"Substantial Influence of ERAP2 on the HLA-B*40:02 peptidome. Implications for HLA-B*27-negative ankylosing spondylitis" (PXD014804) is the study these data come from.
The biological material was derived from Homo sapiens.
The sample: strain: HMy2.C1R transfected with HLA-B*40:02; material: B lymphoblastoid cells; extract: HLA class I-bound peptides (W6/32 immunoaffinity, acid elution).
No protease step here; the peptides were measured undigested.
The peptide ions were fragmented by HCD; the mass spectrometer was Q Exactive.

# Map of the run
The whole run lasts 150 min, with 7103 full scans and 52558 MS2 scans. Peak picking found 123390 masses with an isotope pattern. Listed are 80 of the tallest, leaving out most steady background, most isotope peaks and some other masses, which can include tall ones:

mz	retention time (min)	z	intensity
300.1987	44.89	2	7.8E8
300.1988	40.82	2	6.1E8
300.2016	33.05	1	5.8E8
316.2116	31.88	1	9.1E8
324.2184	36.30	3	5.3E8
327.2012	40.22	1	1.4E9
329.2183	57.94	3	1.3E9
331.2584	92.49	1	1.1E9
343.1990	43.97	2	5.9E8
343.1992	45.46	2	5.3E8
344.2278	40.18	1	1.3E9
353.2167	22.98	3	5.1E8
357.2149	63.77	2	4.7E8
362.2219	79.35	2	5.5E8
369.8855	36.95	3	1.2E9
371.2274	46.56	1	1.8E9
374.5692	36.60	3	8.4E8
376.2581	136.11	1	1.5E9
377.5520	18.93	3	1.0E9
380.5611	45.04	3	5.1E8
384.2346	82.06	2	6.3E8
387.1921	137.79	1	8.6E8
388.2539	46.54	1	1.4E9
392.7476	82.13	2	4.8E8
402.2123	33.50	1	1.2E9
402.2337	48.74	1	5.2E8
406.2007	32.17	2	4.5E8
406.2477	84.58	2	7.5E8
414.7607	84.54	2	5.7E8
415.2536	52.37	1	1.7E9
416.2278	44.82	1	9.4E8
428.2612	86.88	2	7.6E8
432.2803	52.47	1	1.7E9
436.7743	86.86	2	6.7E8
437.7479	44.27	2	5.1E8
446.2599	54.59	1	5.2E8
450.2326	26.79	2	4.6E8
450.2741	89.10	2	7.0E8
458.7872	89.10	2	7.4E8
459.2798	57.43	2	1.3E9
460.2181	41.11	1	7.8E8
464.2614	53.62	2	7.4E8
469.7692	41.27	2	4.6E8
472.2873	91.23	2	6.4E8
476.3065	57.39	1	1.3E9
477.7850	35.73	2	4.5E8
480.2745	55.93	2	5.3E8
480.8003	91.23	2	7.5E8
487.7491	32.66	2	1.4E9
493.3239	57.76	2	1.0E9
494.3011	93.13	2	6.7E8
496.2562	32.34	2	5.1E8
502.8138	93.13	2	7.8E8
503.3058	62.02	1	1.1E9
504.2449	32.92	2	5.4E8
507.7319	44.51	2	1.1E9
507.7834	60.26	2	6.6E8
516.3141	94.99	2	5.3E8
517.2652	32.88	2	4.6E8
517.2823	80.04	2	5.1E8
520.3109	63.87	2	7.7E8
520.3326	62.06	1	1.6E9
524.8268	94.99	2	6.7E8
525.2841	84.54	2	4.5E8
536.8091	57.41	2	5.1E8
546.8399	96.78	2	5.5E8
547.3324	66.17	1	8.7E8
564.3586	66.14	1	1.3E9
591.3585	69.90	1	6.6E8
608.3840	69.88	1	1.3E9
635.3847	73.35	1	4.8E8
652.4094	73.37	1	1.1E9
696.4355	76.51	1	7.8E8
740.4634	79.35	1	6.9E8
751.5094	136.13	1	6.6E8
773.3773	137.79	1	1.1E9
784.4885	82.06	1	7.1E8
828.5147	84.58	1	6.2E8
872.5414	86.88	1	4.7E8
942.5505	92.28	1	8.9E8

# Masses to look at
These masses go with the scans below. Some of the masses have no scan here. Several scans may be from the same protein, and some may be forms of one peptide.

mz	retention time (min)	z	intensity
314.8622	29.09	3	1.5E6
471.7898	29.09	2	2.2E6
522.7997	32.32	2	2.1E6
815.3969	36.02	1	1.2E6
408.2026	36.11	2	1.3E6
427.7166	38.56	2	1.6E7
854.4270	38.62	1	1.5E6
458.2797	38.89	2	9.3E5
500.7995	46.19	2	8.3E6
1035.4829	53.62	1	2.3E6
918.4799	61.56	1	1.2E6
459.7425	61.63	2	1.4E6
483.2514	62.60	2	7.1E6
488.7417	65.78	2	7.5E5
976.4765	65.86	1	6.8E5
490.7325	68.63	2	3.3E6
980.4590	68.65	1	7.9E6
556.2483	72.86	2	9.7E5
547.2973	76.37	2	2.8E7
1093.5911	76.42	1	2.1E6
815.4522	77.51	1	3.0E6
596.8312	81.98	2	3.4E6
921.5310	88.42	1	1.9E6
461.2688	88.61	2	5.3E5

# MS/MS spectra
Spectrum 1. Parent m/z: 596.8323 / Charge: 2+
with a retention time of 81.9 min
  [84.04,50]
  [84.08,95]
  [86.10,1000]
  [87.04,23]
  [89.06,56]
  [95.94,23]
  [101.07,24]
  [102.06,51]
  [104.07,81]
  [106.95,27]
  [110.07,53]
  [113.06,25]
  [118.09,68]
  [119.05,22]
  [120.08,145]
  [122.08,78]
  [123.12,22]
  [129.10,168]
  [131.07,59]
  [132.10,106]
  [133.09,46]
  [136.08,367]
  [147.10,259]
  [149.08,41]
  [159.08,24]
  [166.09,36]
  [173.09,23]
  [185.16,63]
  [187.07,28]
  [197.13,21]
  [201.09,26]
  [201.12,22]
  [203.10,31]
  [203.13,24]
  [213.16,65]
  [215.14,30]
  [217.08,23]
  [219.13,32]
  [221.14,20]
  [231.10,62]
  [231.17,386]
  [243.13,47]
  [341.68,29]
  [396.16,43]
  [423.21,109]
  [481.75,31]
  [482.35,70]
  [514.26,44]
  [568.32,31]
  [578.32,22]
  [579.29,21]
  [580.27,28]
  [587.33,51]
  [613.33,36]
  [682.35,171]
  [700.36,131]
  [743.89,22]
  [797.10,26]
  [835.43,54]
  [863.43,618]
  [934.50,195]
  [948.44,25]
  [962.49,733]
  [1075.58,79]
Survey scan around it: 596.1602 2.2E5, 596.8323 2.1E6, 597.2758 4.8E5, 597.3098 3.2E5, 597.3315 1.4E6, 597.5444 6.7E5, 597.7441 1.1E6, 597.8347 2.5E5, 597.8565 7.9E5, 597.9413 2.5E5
Peak assignments: 118.09: y(1) +V, 231.17: y(2) +L, 514.26: b(4), 613.33: b(5) +V, 700.36: b(6) +S, 863.43: b(7) +Y, 962.49: b(8) +V, 481.75: b(8) 2+, 1075.58: b(9) +L, 213.16: y(2)-H2O, 682.35: b(6)-H2O, 341.68: b(6)-H2O 2+, 423.21: b(7)-H2O 2+, 835.43: a(7), 934.50: a(8), 215.14: int(EL-CO), 243.13: int(EL), 84.04: imm. E-H2O, 86.10: imm. L/I, 102.06: imm. E, 136.08: imm. Y
Possible peptides:
1. RELDVSYVLV 99%
Source protein: Dolichyl-diphosphooligosaccharide--protein glycosyltransferase subunit STT3A (STT3A, P46977)

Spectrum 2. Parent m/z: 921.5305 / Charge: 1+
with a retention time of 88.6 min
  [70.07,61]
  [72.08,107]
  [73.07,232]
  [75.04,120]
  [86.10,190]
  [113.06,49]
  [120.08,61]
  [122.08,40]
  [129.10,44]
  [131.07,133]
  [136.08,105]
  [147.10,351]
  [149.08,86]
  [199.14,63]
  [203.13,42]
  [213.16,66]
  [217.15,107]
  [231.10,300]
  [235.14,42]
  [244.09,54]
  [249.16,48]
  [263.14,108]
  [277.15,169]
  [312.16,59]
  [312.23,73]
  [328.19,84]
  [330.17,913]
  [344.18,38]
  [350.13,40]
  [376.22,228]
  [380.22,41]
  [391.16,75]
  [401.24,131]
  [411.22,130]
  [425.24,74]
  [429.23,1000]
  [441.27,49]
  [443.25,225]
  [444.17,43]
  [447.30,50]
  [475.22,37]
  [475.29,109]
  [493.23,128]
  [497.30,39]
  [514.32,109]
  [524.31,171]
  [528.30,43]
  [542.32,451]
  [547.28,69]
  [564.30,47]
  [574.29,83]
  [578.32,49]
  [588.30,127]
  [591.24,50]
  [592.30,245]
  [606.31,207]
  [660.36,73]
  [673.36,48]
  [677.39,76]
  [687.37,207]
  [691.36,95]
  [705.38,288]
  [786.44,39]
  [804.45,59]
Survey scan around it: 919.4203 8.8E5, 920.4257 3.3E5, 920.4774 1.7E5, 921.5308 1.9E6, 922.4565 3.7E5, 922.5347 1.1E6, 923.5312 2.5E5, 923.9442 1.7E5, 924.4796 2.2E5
Peak assignments: 217.15: y(2) +VV, 380.22: y(3) +Y, 231.10: b(2) +TE, 330.17: b(3) +V, 429.23: b(4) +V, 542.32: b(5) +I, 705.38: b(6) +Y, 804.45: b(7) +V, 199.14: y(2)-H2O, 475.29: y(4)-H2O, 411.22: b(4)-H2O, 524.31: b(5)-H2O, 687.37: b(6)-H2O, 786.44: b(7)-H2O, 401.24: a(4), 514.32: a(5), 677.39: a(6), 213.16: int(VI), 235.14: int(YV-CO), 249.16: int(IY-CO), 263.14: int(YV), 277.15: int(IY), 312.23: int(VVI), 328.19: int(EVV), 376.22: int(VIY), 441.27: int(EVVI), 72.08: imm. V, 86.10: imm. L/I, 136.08: imm. Y
Possible peptides:
1. TEVVIYVV 99%
Source protein: Nucleoporin p54 (NUP54, Q7Z3B4)

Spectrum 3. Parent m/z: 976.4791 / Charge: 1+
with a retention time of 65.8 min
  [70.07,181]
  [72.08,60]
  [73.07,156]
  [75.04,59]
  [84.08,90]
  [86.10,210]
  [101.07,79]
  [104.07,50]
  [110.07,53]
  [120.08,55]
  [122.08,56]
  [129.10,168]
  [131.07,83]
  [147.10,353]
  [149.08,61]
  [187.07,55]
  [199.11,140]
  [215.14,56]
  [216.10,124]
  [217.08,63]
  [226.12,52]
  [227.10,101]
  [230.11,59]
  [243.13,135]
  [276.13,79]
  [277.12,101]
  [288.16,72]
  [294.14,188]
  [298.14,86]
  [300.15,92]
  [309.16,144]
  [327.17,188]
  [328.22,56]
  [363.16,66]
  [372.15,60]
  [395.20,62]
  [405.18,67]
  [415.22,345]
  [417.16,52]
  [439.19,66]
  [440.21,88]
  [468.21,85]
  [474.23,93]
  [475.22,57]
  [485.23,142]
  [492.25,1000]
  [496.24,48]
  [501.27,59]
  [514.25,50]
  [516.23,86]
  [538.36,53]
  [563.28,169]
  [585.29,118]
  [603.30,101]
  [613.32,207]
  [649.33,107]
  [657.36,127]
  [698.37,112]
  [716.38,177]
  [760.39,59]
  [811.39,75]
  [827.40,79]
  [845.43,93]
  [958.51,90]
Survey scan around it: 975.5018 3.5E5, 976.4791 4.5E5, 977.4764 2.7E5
Peak assignments: 294.14: y(2) +QF, 395.20: y(3) +T, 492.25: y(4) +P, 563.28: y(5) +A, 187.07: b(2) +GE, 300.15: b(3) +L, 485.23: b(5) +NA, 811.39: b(8) +PTQ, 276.13: y(2)-H2O, 474.23: y(4)-H2O, 475.22: y(4)-NH3, 468.21: b(5)-NH3, 309.16: int(PTQ-H2O), 327.17: int(PTQ), 70.07: imm. P, 86.10: imm. L/I, 101.07: imm. Q, 120.08: imm. F
Possible peptides:
1. GELNAPTQF 90%
Source protein: Nucleoporin p54 (NUP54, Q7Z3B4)

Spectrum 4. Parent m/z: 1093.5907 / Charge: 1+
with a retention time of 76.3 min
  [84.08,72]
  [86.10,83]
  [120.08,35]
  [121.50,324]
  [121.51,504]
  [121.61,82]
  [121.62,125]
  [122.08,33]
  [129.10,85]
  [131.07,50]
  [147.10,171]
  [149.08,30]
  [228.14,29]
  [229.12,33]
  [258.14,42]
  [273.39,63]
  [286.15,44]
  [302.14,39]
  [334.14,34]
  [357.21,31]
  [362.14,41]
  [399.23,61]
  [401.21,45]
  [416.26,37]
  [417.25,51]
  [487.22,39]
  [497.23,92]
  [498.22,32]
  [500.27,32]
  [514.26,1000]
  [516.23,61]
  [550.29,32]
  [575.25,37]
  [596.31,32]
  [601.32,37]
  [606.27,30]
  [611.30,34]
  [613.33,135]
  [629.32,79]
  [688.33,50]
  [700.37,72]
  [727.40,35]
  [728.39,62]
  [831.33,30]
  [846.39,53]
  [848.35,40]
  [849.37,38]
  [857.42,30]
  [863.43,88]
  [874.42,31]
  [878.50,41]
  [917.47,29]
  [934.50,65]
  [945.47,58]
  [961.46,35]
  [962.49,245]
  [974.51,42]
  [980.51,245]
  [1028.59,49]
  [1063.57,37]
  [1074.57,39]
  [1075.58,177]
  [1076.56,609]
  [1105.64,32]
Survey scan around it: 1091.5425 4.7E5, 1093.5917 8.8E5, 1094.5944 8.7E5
Against scan 1, this peptide measures about 99.07 Da lighter. Recurring here: scan 1's b(4), b(5), b(7) and b(8).
Peak assignments: 286.15: b(2) +RE, 399.23: b(3) +L, 514.26: b(4) +D, 613.33: b(5) +V, 863.43: b(7) +SY, 962.49: b(8) +V, 497.23: b(4)-NH3, 596.31: b(5)-NH3, 846.39: b(7)-NH3, 945.47: b(8)-NH3, 934.50: a(8), 1075.58: p-H2O, 1076.56: p-NH3, 229.12: int(LD), 302.14: int(DVS), 86.10: imm. L/I
Possible peptides:
1. RELDVSYVL 99%
Source protein: Dolichyl-diphosphooligosaccharide--protein glycosyltransferase subunit STT3A (STT3A, P46977)

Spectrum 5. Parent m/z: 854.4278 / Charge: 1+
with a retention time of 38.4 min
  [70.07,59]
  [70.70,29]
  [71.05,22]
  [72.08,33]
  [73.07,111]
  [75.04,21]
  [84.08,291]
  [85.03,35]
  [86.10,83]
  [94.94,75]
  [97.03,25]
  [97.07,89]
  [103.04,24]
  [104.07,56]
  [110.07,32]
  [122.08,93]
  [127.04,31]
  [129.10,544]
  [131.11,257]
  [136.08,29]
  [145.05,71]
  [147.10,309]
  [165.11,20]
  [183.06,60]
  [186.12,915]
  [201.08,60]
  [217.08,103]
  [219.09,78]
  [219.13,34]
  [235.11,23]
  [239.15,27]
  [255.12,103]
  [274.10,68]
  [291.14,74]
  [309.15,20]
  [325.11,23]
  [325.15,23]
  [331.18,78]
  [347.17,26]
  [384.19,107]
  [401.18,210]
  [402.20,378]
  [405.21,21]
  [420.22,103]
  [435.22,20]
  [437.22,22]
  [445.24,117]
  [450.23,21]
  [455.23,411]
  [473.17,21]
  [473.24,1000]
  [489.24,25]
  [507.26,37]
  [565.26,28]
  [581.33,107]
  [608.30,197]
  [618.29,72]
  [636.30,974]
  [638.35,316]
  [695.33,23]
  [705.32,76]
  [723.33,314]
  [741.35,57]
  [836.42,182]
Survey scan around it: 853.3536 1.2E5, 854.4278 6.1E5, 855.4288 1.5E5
Peak assignments: 219.13: y(2) +SL, 581.33: y(5) +KAY, 638.35: y(6) +G, 217.08: b(2) +SE, 274.10: b(3) +G, 402.20: b(4) +K, 473.24: b(5) +A, 636.30: b(6) +Y, 723.33: b(7) +S, 435.22: y(4)-H2O, 384.19: b(4)-H2O, 455.23: b(5)-H2O, 618.29: b(6)-H2O, 705.32: b(7)-H2O, 445.24: a(5), 608.30: a(6), 695.33: a(7), 836.42: p-H2O, 186.12: int(GK), 235.11: int(AY), 420.22: int(GKAY), 450.23: int(KAYS), 84.08: imm. K-NH3, 86.10: imm. L/I, 136.08: imm. Y
Possible peptides:
1. SEGKAYSL 99%
Source protein: Regulator of chromosome condensation (RCC1, P18754)

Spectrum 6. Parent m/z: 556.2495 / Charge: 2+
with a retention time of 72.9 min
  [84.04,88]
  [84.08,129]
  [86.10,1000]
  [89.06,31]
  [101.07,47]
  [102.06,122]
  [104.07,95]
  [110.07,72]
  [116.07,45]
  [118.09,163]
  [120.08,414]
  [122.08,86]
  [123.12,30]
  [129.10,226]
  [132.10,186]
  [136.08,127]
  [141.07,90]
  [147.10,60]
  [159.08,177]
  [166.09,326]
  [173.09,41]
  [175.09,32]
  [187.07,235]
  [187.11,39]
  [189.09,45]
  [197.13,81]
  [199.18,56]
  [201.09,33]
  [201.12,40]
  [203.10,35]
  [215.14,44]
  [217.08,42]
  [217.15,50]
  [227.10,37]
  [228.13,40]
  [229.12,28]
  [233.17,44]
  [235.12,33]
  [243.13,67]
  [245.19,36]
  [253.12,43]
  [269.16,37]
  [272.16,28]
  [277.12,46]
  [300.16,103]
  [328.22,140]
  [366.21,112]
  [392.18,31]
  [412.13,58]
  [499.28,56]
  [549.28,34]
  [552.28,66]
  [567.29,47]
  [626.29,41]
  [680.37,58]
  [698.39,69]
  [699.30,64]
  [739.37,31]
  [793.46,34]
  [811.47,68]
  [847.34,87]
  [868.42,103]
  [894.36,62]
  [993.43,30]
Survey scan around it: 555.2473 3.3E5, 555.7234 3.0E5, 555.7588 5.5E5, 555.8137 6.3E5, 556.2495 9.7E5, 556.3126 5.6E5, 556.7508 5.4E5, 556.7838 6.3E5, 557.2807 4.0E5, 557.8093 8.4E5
Peak assignments: 166.09: y(1) +F, 217.08: b(2) +SE, 847.34: b(8), 189.09: a(2), 84.04: imm. E-H2O, 102.06: imm. E, 110.07: imm. H, 120.08: imm. F
Possible peptides:
1. SEHM[Oxidation]AAFGVF 50%
2. none of these 50%
Source protein: Dolichyl-diphosphooligosaccharide--protein glycosyltransferase subunit STT3A (STT3A, P46977), if the peptide is right

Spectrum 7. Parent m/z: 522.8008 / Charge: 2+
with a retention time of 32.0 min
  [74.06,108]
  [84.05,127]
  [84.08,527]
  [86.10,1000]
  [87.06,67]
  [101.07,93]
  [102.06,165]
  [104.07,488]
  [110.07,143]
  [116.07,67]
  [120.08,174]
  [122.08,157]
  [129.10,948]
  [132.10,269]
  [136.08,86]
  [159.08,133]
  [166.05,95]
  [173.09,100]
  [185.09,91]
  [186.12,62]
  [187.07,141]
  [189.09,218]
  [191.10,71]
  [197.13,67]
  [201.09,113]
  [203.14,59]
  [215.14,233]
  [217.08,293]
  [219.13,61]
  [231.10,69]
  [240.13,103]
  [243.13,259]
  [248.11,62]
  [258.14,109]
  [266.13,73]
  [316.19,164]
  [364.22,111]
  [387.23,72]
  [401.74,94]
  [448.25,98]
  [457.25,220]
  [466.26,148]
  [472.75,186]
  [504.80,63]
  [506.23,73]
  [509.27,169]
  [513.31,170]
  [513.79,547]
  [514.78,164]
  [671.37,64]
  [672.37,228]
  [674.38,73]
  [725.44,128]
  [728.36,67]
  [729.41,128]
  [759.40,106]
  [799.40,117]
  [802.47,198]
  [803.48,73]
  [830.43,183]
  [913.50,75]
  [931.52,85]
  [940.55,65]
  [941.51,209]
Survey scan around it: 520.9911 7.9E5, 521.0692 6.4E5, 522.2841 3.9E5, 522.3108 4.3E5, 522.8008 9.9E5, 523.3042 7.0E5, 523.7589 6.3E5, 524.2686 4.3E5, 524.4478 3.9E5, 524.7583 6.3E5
Peak assignments: 132.10: y(1) +L, 219.13: y(2) +S, 316.19: y(3) +P, 674.38: y(6) +KET, 802.47: y(7) +K, 401.74: y(7) 2+, 931.52: y(8) +E, 466.26: y(8) 2+, 243.13: b(2) +LE, 729.41: b(6), 913.50: b(8) +PS, 457.25: b(8) 2+, 448.25: b(8)-H2O 2+, 215.14: a(2), 74.06: imm. T, 84.05: imm. E-H2O, 84.08: imm. K-NH3, 86.10: imm. L/I, 102.06: imm. E
Possible peptides:
1. LEKKETPSL 99%
Source protein: Tetratricopeptide repeat protein 27 (TTC27, Q6P3X3)

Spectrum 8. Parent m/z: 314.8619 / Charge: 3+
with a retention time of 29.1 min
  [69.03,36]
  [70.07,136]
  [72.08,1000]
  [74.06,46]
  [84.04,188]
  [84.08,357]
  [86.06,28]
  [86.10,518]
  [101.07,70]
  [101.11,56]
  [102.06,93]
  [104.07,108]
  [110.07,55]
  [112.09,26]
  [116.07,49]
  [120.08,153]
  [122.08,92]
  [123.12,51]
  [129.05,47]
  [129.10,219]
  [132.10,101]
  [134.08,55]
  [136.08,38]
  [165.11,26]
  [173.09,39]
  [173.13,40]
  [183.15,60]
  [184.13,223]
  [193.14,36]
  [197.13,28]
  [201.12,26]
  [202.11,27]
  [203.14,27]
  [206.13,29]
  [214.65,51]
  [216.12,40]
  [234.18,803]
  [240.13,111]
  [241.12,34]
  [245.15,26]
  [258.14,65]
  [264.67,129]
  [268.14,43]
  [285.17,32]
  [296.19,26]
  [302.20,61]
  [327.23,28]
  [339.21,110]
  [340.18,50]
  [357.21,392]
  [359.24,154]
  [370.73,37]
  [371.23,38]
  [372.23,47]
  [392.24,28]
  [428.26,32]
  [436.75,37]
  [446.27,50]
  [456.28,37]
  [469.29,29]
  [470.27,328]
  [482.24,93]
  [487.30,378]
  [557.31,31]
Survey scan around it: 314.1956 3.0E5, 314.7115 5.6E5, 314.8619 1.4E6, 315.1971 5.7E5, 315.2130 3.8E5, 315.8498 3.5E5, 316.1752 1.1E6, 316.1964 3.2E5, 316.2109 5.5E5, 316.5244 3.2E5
Peak assignments: 132.10: y(1) +L, 203.14: y(2) +A, 359.24: y(3) +R, 487.30: y(4) +Q, 258.14: b(2) +KE, 357.21: b(3) +V, 456.28: b(4) +V, 370.73: b(6) 2+ +QR, 469.29: y(4)-H2O, 470.27: y(4)-NH3, 240.13: b(2)-H2O, 241.12: b(2)-NH3, 339.21: b(3)-H2O, 101.11: a(1), 285.17: int(QR), 72.08: imm. V, 84.04: imm. E-H2O, 84.08: imm. K-NH3, 86.10: imm. L/I, 101.07: imm. Q, 102.06: imm. E, 112.09: imm. R-NH3
Possible peptides:
1. KEVVQRAL 99%
Source protein: Tetratricopeptide repeat protein 27 (TTC27, Q6P3X3)

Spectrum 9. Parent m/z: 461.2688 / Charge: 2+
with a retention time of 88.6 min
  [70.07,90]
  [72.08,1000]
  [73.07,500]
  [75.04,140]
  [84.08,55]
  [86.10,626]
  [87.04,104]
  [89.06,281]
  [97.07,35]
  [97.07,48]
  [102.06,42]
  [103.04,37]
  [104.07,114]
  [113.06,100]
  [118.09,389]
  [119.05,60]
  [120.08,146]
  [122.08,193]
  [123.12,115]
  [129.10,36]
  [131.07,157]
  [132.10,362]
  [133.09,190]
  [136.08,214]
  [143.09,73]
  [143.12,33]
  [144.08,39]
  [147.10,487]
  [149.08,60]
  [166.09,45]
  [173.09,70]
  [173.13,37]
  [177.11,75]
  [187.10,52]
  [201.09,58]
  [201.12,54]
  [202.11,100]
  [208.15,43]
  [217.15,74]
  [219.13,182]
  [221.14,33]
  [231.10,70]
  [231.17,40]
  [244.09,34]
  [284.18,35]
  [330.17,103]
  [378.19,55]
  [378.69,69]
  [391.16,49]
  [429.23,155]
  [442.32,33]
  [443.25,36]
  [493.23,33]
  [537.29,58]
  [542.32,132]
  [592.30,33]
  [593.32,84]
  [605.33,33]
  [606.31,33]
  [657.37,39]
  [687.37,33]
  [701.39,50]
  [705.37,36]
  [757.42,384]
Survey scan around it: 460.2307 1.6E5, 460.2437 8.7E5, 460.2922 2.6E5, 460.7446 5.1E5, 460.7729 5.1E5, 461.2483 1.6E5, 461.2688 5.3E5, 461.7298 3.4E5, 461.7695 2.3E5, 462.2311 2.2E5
Same neutral mass as scan 2, at another charge and at about the same time. The peaks in common include that scan's b(2), b(3), b(4), b(5) and y(2).
Peak assignments: 118.09: y(1) +V, 217.15: y(2) +V, 231.10: b(2) +TE, 330.17: b(3) +V, 429.23: b(4) +V, 542.32: b(5) +I, 687.37: b(6)-H2O, 72.08: imm. V, 86.10: imm. L/I, 102.06: imm. E, 136.08: imm. Y
Possible peptides:
1. TEVVIYVV 99%
Source protein: Nucleoporin p54 (NUP54, Q7Z3B4)

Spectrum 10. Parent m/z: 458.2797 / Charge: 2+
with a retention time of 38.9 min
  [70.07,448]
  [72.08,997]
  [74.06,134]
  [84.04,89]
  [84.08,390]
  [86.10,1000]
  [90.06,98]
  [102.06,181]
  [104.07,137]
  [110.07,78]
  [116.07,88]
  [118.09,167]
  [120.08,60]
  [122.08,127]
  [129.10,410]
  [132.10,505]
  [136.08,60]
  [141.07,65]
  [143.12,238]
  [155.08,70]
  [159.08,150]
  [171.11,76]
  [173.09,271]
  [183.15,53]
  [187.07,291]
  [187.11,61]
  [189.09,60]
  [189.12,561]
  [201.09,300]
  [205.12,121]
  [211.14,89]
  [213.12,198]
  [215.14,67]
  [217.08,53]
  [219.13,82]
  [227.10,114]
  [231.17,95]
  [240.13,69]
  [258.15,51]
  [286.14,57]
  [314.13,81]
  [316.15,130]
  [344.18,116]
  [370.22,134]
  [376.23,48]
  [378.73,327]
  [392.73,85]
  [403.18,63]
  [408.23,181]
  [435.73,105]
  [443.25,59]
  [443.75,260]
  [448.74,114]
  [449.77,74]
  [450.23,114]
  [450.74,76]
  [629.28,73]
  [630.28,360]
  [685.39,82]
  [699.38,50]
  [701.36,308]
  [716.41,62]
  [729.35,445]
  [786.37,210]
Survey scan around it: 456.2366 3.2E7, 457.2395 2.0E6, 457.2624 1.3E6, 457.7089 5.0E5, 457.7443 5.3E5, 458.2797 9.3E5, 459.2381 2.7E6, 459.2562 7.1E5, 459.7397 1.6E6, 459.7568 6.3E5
Peak assignments: 132.10: y(1) +L, 231.17: y(2) +V, 258.15: b(2) +KE, 685.39: b(6), 392.73: b(7) 2+ +V, 240.13: b(2)-H2O, 449.77: p-NH3 2+, 72.08: imm. V, 84.04: imm. E-H2O, 84.08: imm. K-NH3, 86.10: imm. L/I, 102.06: imm. E
Possible peptides:
1. KEEKGIVL 80%
2. none of these 20%
Source protein: ATP synthase mitochondrial F1 complex assembly factor 1 (ATPAF1, Q5TC12), if the peptide is right

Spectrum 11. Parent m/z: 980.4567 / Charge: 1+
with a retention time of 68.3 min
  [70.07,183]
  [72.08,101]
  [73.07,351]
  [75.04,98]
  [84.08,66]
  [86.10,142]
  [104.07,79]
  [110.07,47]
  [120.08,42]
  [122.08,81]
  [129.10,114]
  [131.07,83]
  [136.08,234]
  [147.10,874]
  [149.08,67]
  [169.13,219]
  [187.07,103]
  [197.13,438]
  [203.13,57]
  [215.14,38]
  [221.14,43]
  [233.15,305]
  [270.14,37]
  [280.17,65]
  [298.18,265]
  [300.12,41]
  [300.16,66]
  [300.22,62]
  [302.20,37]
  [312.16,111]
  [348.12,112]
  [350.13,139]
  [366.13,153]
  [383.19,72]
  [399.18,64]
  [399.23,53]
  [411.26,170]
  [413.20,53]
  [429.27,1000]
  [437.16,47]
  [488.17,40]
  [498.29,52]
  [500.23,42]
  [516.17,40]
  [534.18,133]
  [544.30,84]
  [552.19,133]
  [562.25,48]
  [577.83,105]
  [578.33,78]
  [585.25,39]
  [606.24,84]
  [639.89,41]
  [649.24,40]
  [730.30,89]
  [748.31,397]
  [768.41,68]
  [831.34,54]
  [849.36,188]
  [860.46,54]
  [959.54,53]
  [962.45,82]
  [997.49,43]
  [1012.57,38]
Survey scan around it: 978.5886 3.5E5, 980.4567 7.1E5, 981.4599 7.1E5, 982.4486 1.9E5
Peak assignments: 233.15: y(2) +TL, 429.27: y(4) +PV, 544.30: y(5) +D, 187.07: b(2) +GE, 350.13: b(3) +Y, 437.16: b(4) +S, 552.19: b(5) +D, 748.31: b(7) +PV, 849.36: b(8) +T, 215.14: y(2)-H2O, 411.26: y(4)-H2O, 534.18: b(5)-H2O, 730.30: b(7)-H2O, 831.34: b(8)-H2O, 962.45: p-H2O, 169.13: int(PV-CO), 197.13: int(PV), 280.17: int(PVT-H2O), 298.18: int(PVT), 300.12: int(SDP), 312.16: int(DPV), 348.12: int(YSD-H2O), 366.13: int(YSD), 413.20: int(DPVT), 70.07: imm. P, 72.08: imm. V, 86.10: imm. L/I, 136.08: imm. Y
Possible peptides:
1. GEYSDPVTL 99%
Source protein: FSD1-like protein (FSD1L, Q9BXM9)

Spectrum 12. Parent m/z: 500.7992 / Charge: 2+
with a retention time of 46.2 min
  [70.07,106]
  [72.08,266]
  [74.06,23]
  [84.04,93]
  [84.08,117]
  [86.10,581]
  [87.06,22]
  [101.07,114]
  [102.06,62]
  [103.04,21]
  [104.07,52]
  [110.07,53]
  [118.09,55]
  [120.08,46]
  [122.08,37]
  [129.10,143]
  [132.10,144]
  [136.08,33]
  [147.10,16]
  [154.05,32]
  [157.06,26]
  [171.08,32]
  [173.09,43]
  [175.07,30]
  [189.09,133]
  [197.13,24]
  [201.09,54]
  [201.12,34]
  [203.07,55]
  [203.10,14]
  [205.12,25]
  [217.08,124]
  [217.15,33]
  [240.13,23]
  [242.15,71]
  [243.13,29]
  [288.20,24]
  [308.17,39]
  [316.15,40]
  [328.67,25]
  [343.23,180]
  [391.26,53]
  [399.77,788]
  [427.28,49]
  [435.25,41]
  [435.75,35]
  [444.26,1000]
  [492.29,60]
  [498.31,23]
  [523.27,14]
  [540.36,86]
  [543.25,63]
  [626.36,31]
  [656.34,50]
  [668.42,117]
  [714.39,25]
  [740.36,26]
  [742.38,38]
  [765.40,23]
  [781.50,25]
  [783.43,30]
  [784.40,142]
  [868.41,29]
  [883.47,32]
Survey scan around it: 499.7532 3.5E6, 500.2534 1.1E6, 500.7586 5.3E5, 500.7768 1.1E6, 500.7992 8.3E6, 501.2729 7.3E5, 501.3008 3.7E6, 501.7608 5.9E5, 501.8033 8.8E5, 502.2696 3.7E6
Peak assignments: none made
Possible peptides: not identified

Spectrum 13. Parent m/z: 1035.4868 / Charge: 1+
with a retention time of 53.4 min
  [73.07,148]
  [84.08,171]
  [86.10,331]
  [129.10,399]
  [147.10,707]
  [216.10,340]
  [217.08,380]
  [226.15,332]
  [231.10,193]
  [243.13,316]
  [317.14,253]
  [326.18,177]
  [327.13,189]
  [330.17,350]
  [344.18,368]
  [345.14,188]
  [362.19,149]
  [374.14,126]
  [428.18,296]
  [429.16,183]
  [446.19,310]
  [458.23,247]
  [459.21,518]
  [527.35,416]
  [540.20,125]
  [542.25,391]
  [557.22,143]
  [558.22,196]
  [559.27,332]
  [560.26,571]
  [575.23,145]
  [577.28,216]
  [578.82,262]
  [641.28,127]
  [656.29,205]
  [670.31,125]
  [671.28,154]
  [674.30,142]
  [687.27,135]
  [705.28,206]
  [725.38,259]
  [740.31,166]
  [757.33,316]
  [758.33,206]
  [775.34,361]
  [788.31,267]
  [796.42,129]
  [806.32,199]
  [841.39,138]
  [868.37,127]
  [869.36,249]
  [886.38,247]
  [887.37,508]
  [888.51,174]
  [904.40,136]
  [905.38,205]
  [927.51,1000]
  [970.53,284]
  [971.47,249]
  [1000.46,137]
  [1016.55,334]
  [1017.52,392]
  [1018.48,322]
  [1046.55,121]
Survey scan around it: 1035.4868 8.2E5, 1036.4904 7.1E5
Peak assignments: 362.19: y(3) +TEL, 577.28: y(5) +TN, 217.08: b(2) +SE, 330.17: b(3) +I, 459.21: b(4) +E, 560.26: b(5) +T, 674.30: b(6) +N, 775.34: b(7) +T, 904.40: b(8) +E, 243.13: y(2)-H2O, 344.18: y(3)-H2O, 458.23: y(4)-H2O, 559.27: y(5)-H2O, 542.25: b(5)-H2O, 656.29: b(6)-H2O, 757.33: b(7)-H2O, 758.33: b(7)-NH3, 886.38: b(8)-H2O, 887.37: b(8)-NH3, 317.14: int(TNT), 327.13: int(ETN-H2O), 345.14: int(ETN), 446.19: int(ETNT), 86.10: imm. L/I
Possible peptides:
1. SEIETNTEL 99%
Source protein: Zinc finger protein 318 (ZNF318, Q5VUA4)

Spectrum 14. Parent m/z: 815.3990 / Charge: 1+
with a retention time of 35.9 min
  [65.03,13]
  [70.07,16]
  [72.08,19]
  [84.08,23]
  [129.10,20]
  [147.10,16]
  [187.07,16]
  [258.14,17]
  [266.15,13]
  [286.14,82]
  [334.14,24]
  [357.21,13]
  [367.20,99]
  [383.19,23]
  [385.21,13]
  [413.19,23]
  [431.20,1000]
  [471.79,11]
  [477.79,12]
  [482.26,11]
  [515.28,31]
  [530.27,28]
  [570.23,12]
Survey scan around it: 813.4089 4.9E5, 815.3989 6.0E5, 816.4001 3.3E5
Peak assignments: 334.14: y(3) +PAM[Oxidation], 431.20: y(4) +P, 530.27: y(5) +V, 187.07: b(2) +GE, 286.14: b(3) +V, 385.21: b(4) +V, 482.26: b(5) +P, 413.19: y(4)-H2O, 367.20: b(4)-H2O, 258.14: a(3), 357.21: a(4), 266.15: int(PPA), 70.07: imm. P, 72.08: imm. V
Possible peptides:
1. GEVVPPAM[Oxidation] 99%
Source protein: MICOS complex subunit MIC13 (MICOS13, Q5XKP0)

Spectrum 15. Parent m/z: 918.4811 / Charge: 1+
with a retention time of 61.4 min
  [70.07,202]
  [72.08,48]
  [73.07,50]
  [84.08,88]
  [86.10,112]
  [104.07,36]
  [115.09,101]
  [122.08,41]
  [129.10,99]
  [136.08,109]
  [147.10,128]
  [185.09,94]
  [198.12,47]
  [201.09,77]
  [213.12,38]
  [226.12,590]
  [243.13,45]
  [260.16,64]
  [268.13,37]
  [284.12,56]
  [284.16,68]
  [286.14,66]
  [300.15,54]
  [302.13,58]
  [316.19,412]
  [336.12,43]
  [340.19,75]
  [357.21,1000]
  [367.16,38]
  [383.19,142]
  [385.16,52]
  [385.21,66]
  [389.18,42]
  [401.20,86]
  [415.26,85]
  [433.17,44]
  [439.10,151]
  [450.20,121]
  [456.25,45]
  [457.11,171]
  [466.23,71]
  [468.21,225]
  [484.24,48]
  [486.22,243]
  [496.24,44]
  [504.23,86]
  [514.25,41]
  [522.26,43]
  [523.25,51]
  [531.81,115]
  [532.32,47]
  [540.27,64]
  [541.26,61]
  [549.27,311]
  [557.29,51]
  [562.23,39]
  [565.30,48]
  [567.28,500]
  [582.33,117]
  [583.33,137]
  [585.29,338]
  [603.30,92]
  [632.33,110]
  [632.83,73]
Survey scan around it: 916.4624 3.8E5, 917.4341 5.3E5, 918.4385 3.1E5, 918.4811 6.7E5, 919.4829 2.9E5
Peak assignments: 316.19: y(3) +PSL, 415.26: y(4) +V, 201.09: b(2) +AE, 302.13: b(3) +T, 504.23: b(5) +TT, 603.30: b(6) +V, 486.22: b(5)-H2O, 585.29: b(6)-H2O, 284.16: int(VPS), 70.07: imm. P, 72.08: imm. V, 86.10: imm. L/I
Possible peptides:
1. AETTTVPSL 99%
Source protein: Zinc finger protein Rlf (RLF, Q13129)

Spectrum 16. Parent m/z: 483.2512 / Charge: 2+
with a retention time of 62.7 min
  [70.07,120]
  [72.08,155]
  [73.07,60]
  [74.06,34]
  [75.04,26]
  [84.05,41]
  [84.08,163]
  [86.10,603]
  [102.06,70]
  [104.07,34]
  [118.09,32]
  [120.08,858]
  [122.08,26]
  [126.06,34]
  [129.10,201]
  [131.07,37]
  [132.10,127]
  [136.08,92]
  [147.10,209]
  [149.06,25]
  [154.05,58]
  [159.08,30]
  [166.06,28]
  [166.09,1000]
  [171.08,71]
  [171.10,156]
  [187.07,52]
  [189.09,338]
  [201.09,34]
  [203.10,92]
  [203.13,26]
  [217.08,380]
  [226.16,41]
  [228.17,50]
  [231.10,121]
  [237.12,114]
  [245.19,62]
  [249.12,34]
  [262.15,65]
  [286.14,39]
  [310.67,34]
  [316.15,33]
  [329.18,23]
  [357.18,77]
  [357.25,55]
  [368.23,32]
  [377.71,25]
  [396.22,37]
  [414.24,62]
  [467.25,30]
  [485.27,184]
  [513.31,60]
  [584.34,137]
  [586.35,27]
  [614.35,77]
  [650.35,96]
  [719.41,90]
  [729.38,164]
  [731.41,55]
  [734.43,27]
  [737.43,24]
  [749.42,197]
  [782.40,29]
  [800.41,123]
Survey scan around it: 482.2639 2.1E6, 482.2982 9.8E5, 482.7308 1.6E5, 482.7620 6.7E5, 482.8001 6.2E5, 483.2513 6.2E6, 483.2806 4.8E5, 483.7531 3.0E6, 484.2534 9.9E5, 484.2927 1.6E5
Peak assignments: 166.09: y(1) +F, 237.12: y(2) +A, 650.35: y(6), 749.42: y(7) +V, 217.08: b(2) +SE, 316.15: b(3) +V, 614.35: b(6) +KGL, 729.38: b(7) +D, 800.41: b(8) +A, 731.41: y(7)-H2O, 782.40: b(8)-H2O, 189.09: a(2), 586.35: a(6), 159.08: int(DA-CO), 187.07: int(DA), 228.17: int(VK), 286.14: int(GLD), 357.18: int(GLDA), 414.24: int(EVKG), 72.08: imm. V, 84.05: imm. E-H2O, 84.08: imm. K-NH3, 86.10: imm. L/I, 102.06: imm. E, 120.08: imm. F
Possible peptides:
1. SEVKGLDAF 99%
Source protein: Tetratricopeptide repeat protein 27 (TTC27, Q6P3X3)

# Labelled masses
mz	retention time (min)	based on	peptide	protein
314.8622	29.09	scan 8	KEVVQRAL	TTC27
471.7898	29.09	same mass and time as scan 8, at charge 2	KEVVQRAL	TTC27
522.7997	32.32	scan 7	LEKKETPSL	TTC27
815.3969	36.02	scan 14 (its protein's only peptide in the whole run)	GEVVPPAM[Oxidation]	MICOS13 (rests on one peptide)
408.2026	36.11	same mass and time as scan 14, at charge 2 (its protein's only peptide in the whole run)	GEVVPPAM[Oxidation]	MICOS13 (rests on one peptide)
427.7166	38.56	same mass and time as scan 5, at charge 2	SEGKAYSL	RCC1
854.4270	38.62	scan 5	SEGKAYSL	RCC1
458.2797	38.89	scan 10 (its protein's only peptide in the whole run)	KEEKGIVL (uncertain)	ATPAF1, if the peptide is right (rests on one peptide)
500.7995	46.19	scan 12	unlabelled	-
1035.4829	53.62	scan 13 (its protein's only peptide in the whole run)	SEIETNTEL	ZNF318 (rests on one peptide)
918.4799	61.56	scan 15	AETTTVPSL	RLF
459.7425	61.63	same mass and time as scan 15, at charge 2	AETTTVPSL	RLF
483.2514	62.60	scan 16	SEVKGLDAF	TTC27
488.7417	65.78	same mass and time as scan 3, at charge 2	GELNAPTQF	NUP54
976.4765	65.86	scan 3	GELNAPTQF	NUP54
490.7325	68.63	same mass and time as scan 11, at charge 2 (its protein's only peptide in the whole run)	GEYSDPVTL	FSD1L (rests on one peptide)
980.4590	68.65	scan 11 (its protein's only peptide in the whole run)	GEYSDPVTL	FSD1L (rests on one peptide)
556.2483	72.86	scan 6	SEHM[Oxidation]AAFGVF (uncertain)	STT3A, if the peptide is right
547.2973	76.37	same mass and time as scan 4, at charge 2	RELDVSYVL	STT3A
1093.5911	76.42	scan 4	RELDVSYVL	STT3A
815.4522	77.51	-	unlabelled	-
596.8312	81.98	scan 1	RELDVSYVLV	STT3A
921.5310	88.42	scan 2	TEVVIYVV	NUP54
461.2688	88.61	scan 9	TEVVIYVV	NUP54

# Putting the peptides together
- Scans 1 and 4: 2 peptides of Dolichyl-diphosphooligosaccharide--protein glycosyltransferase subunit STT3A (STT3A, P46977). These scans cover residues 571-580 of its 705 residues. Scan 6 may belong here too.
- Scans 2, 3 and 9: 2 peptides of Nucleoporin p54 (NUP54, Q7Z3B4). These scans cover residues 238-245 and 419-427 of its 507 residues.
- Scans 7, 8 and 16: 3 peptides of Tetratricopeptide repeat protein 27 (TTC27, Q6P3X3). These scans cover residues 131-139, 493-501 and 758-765 of its 843 residues.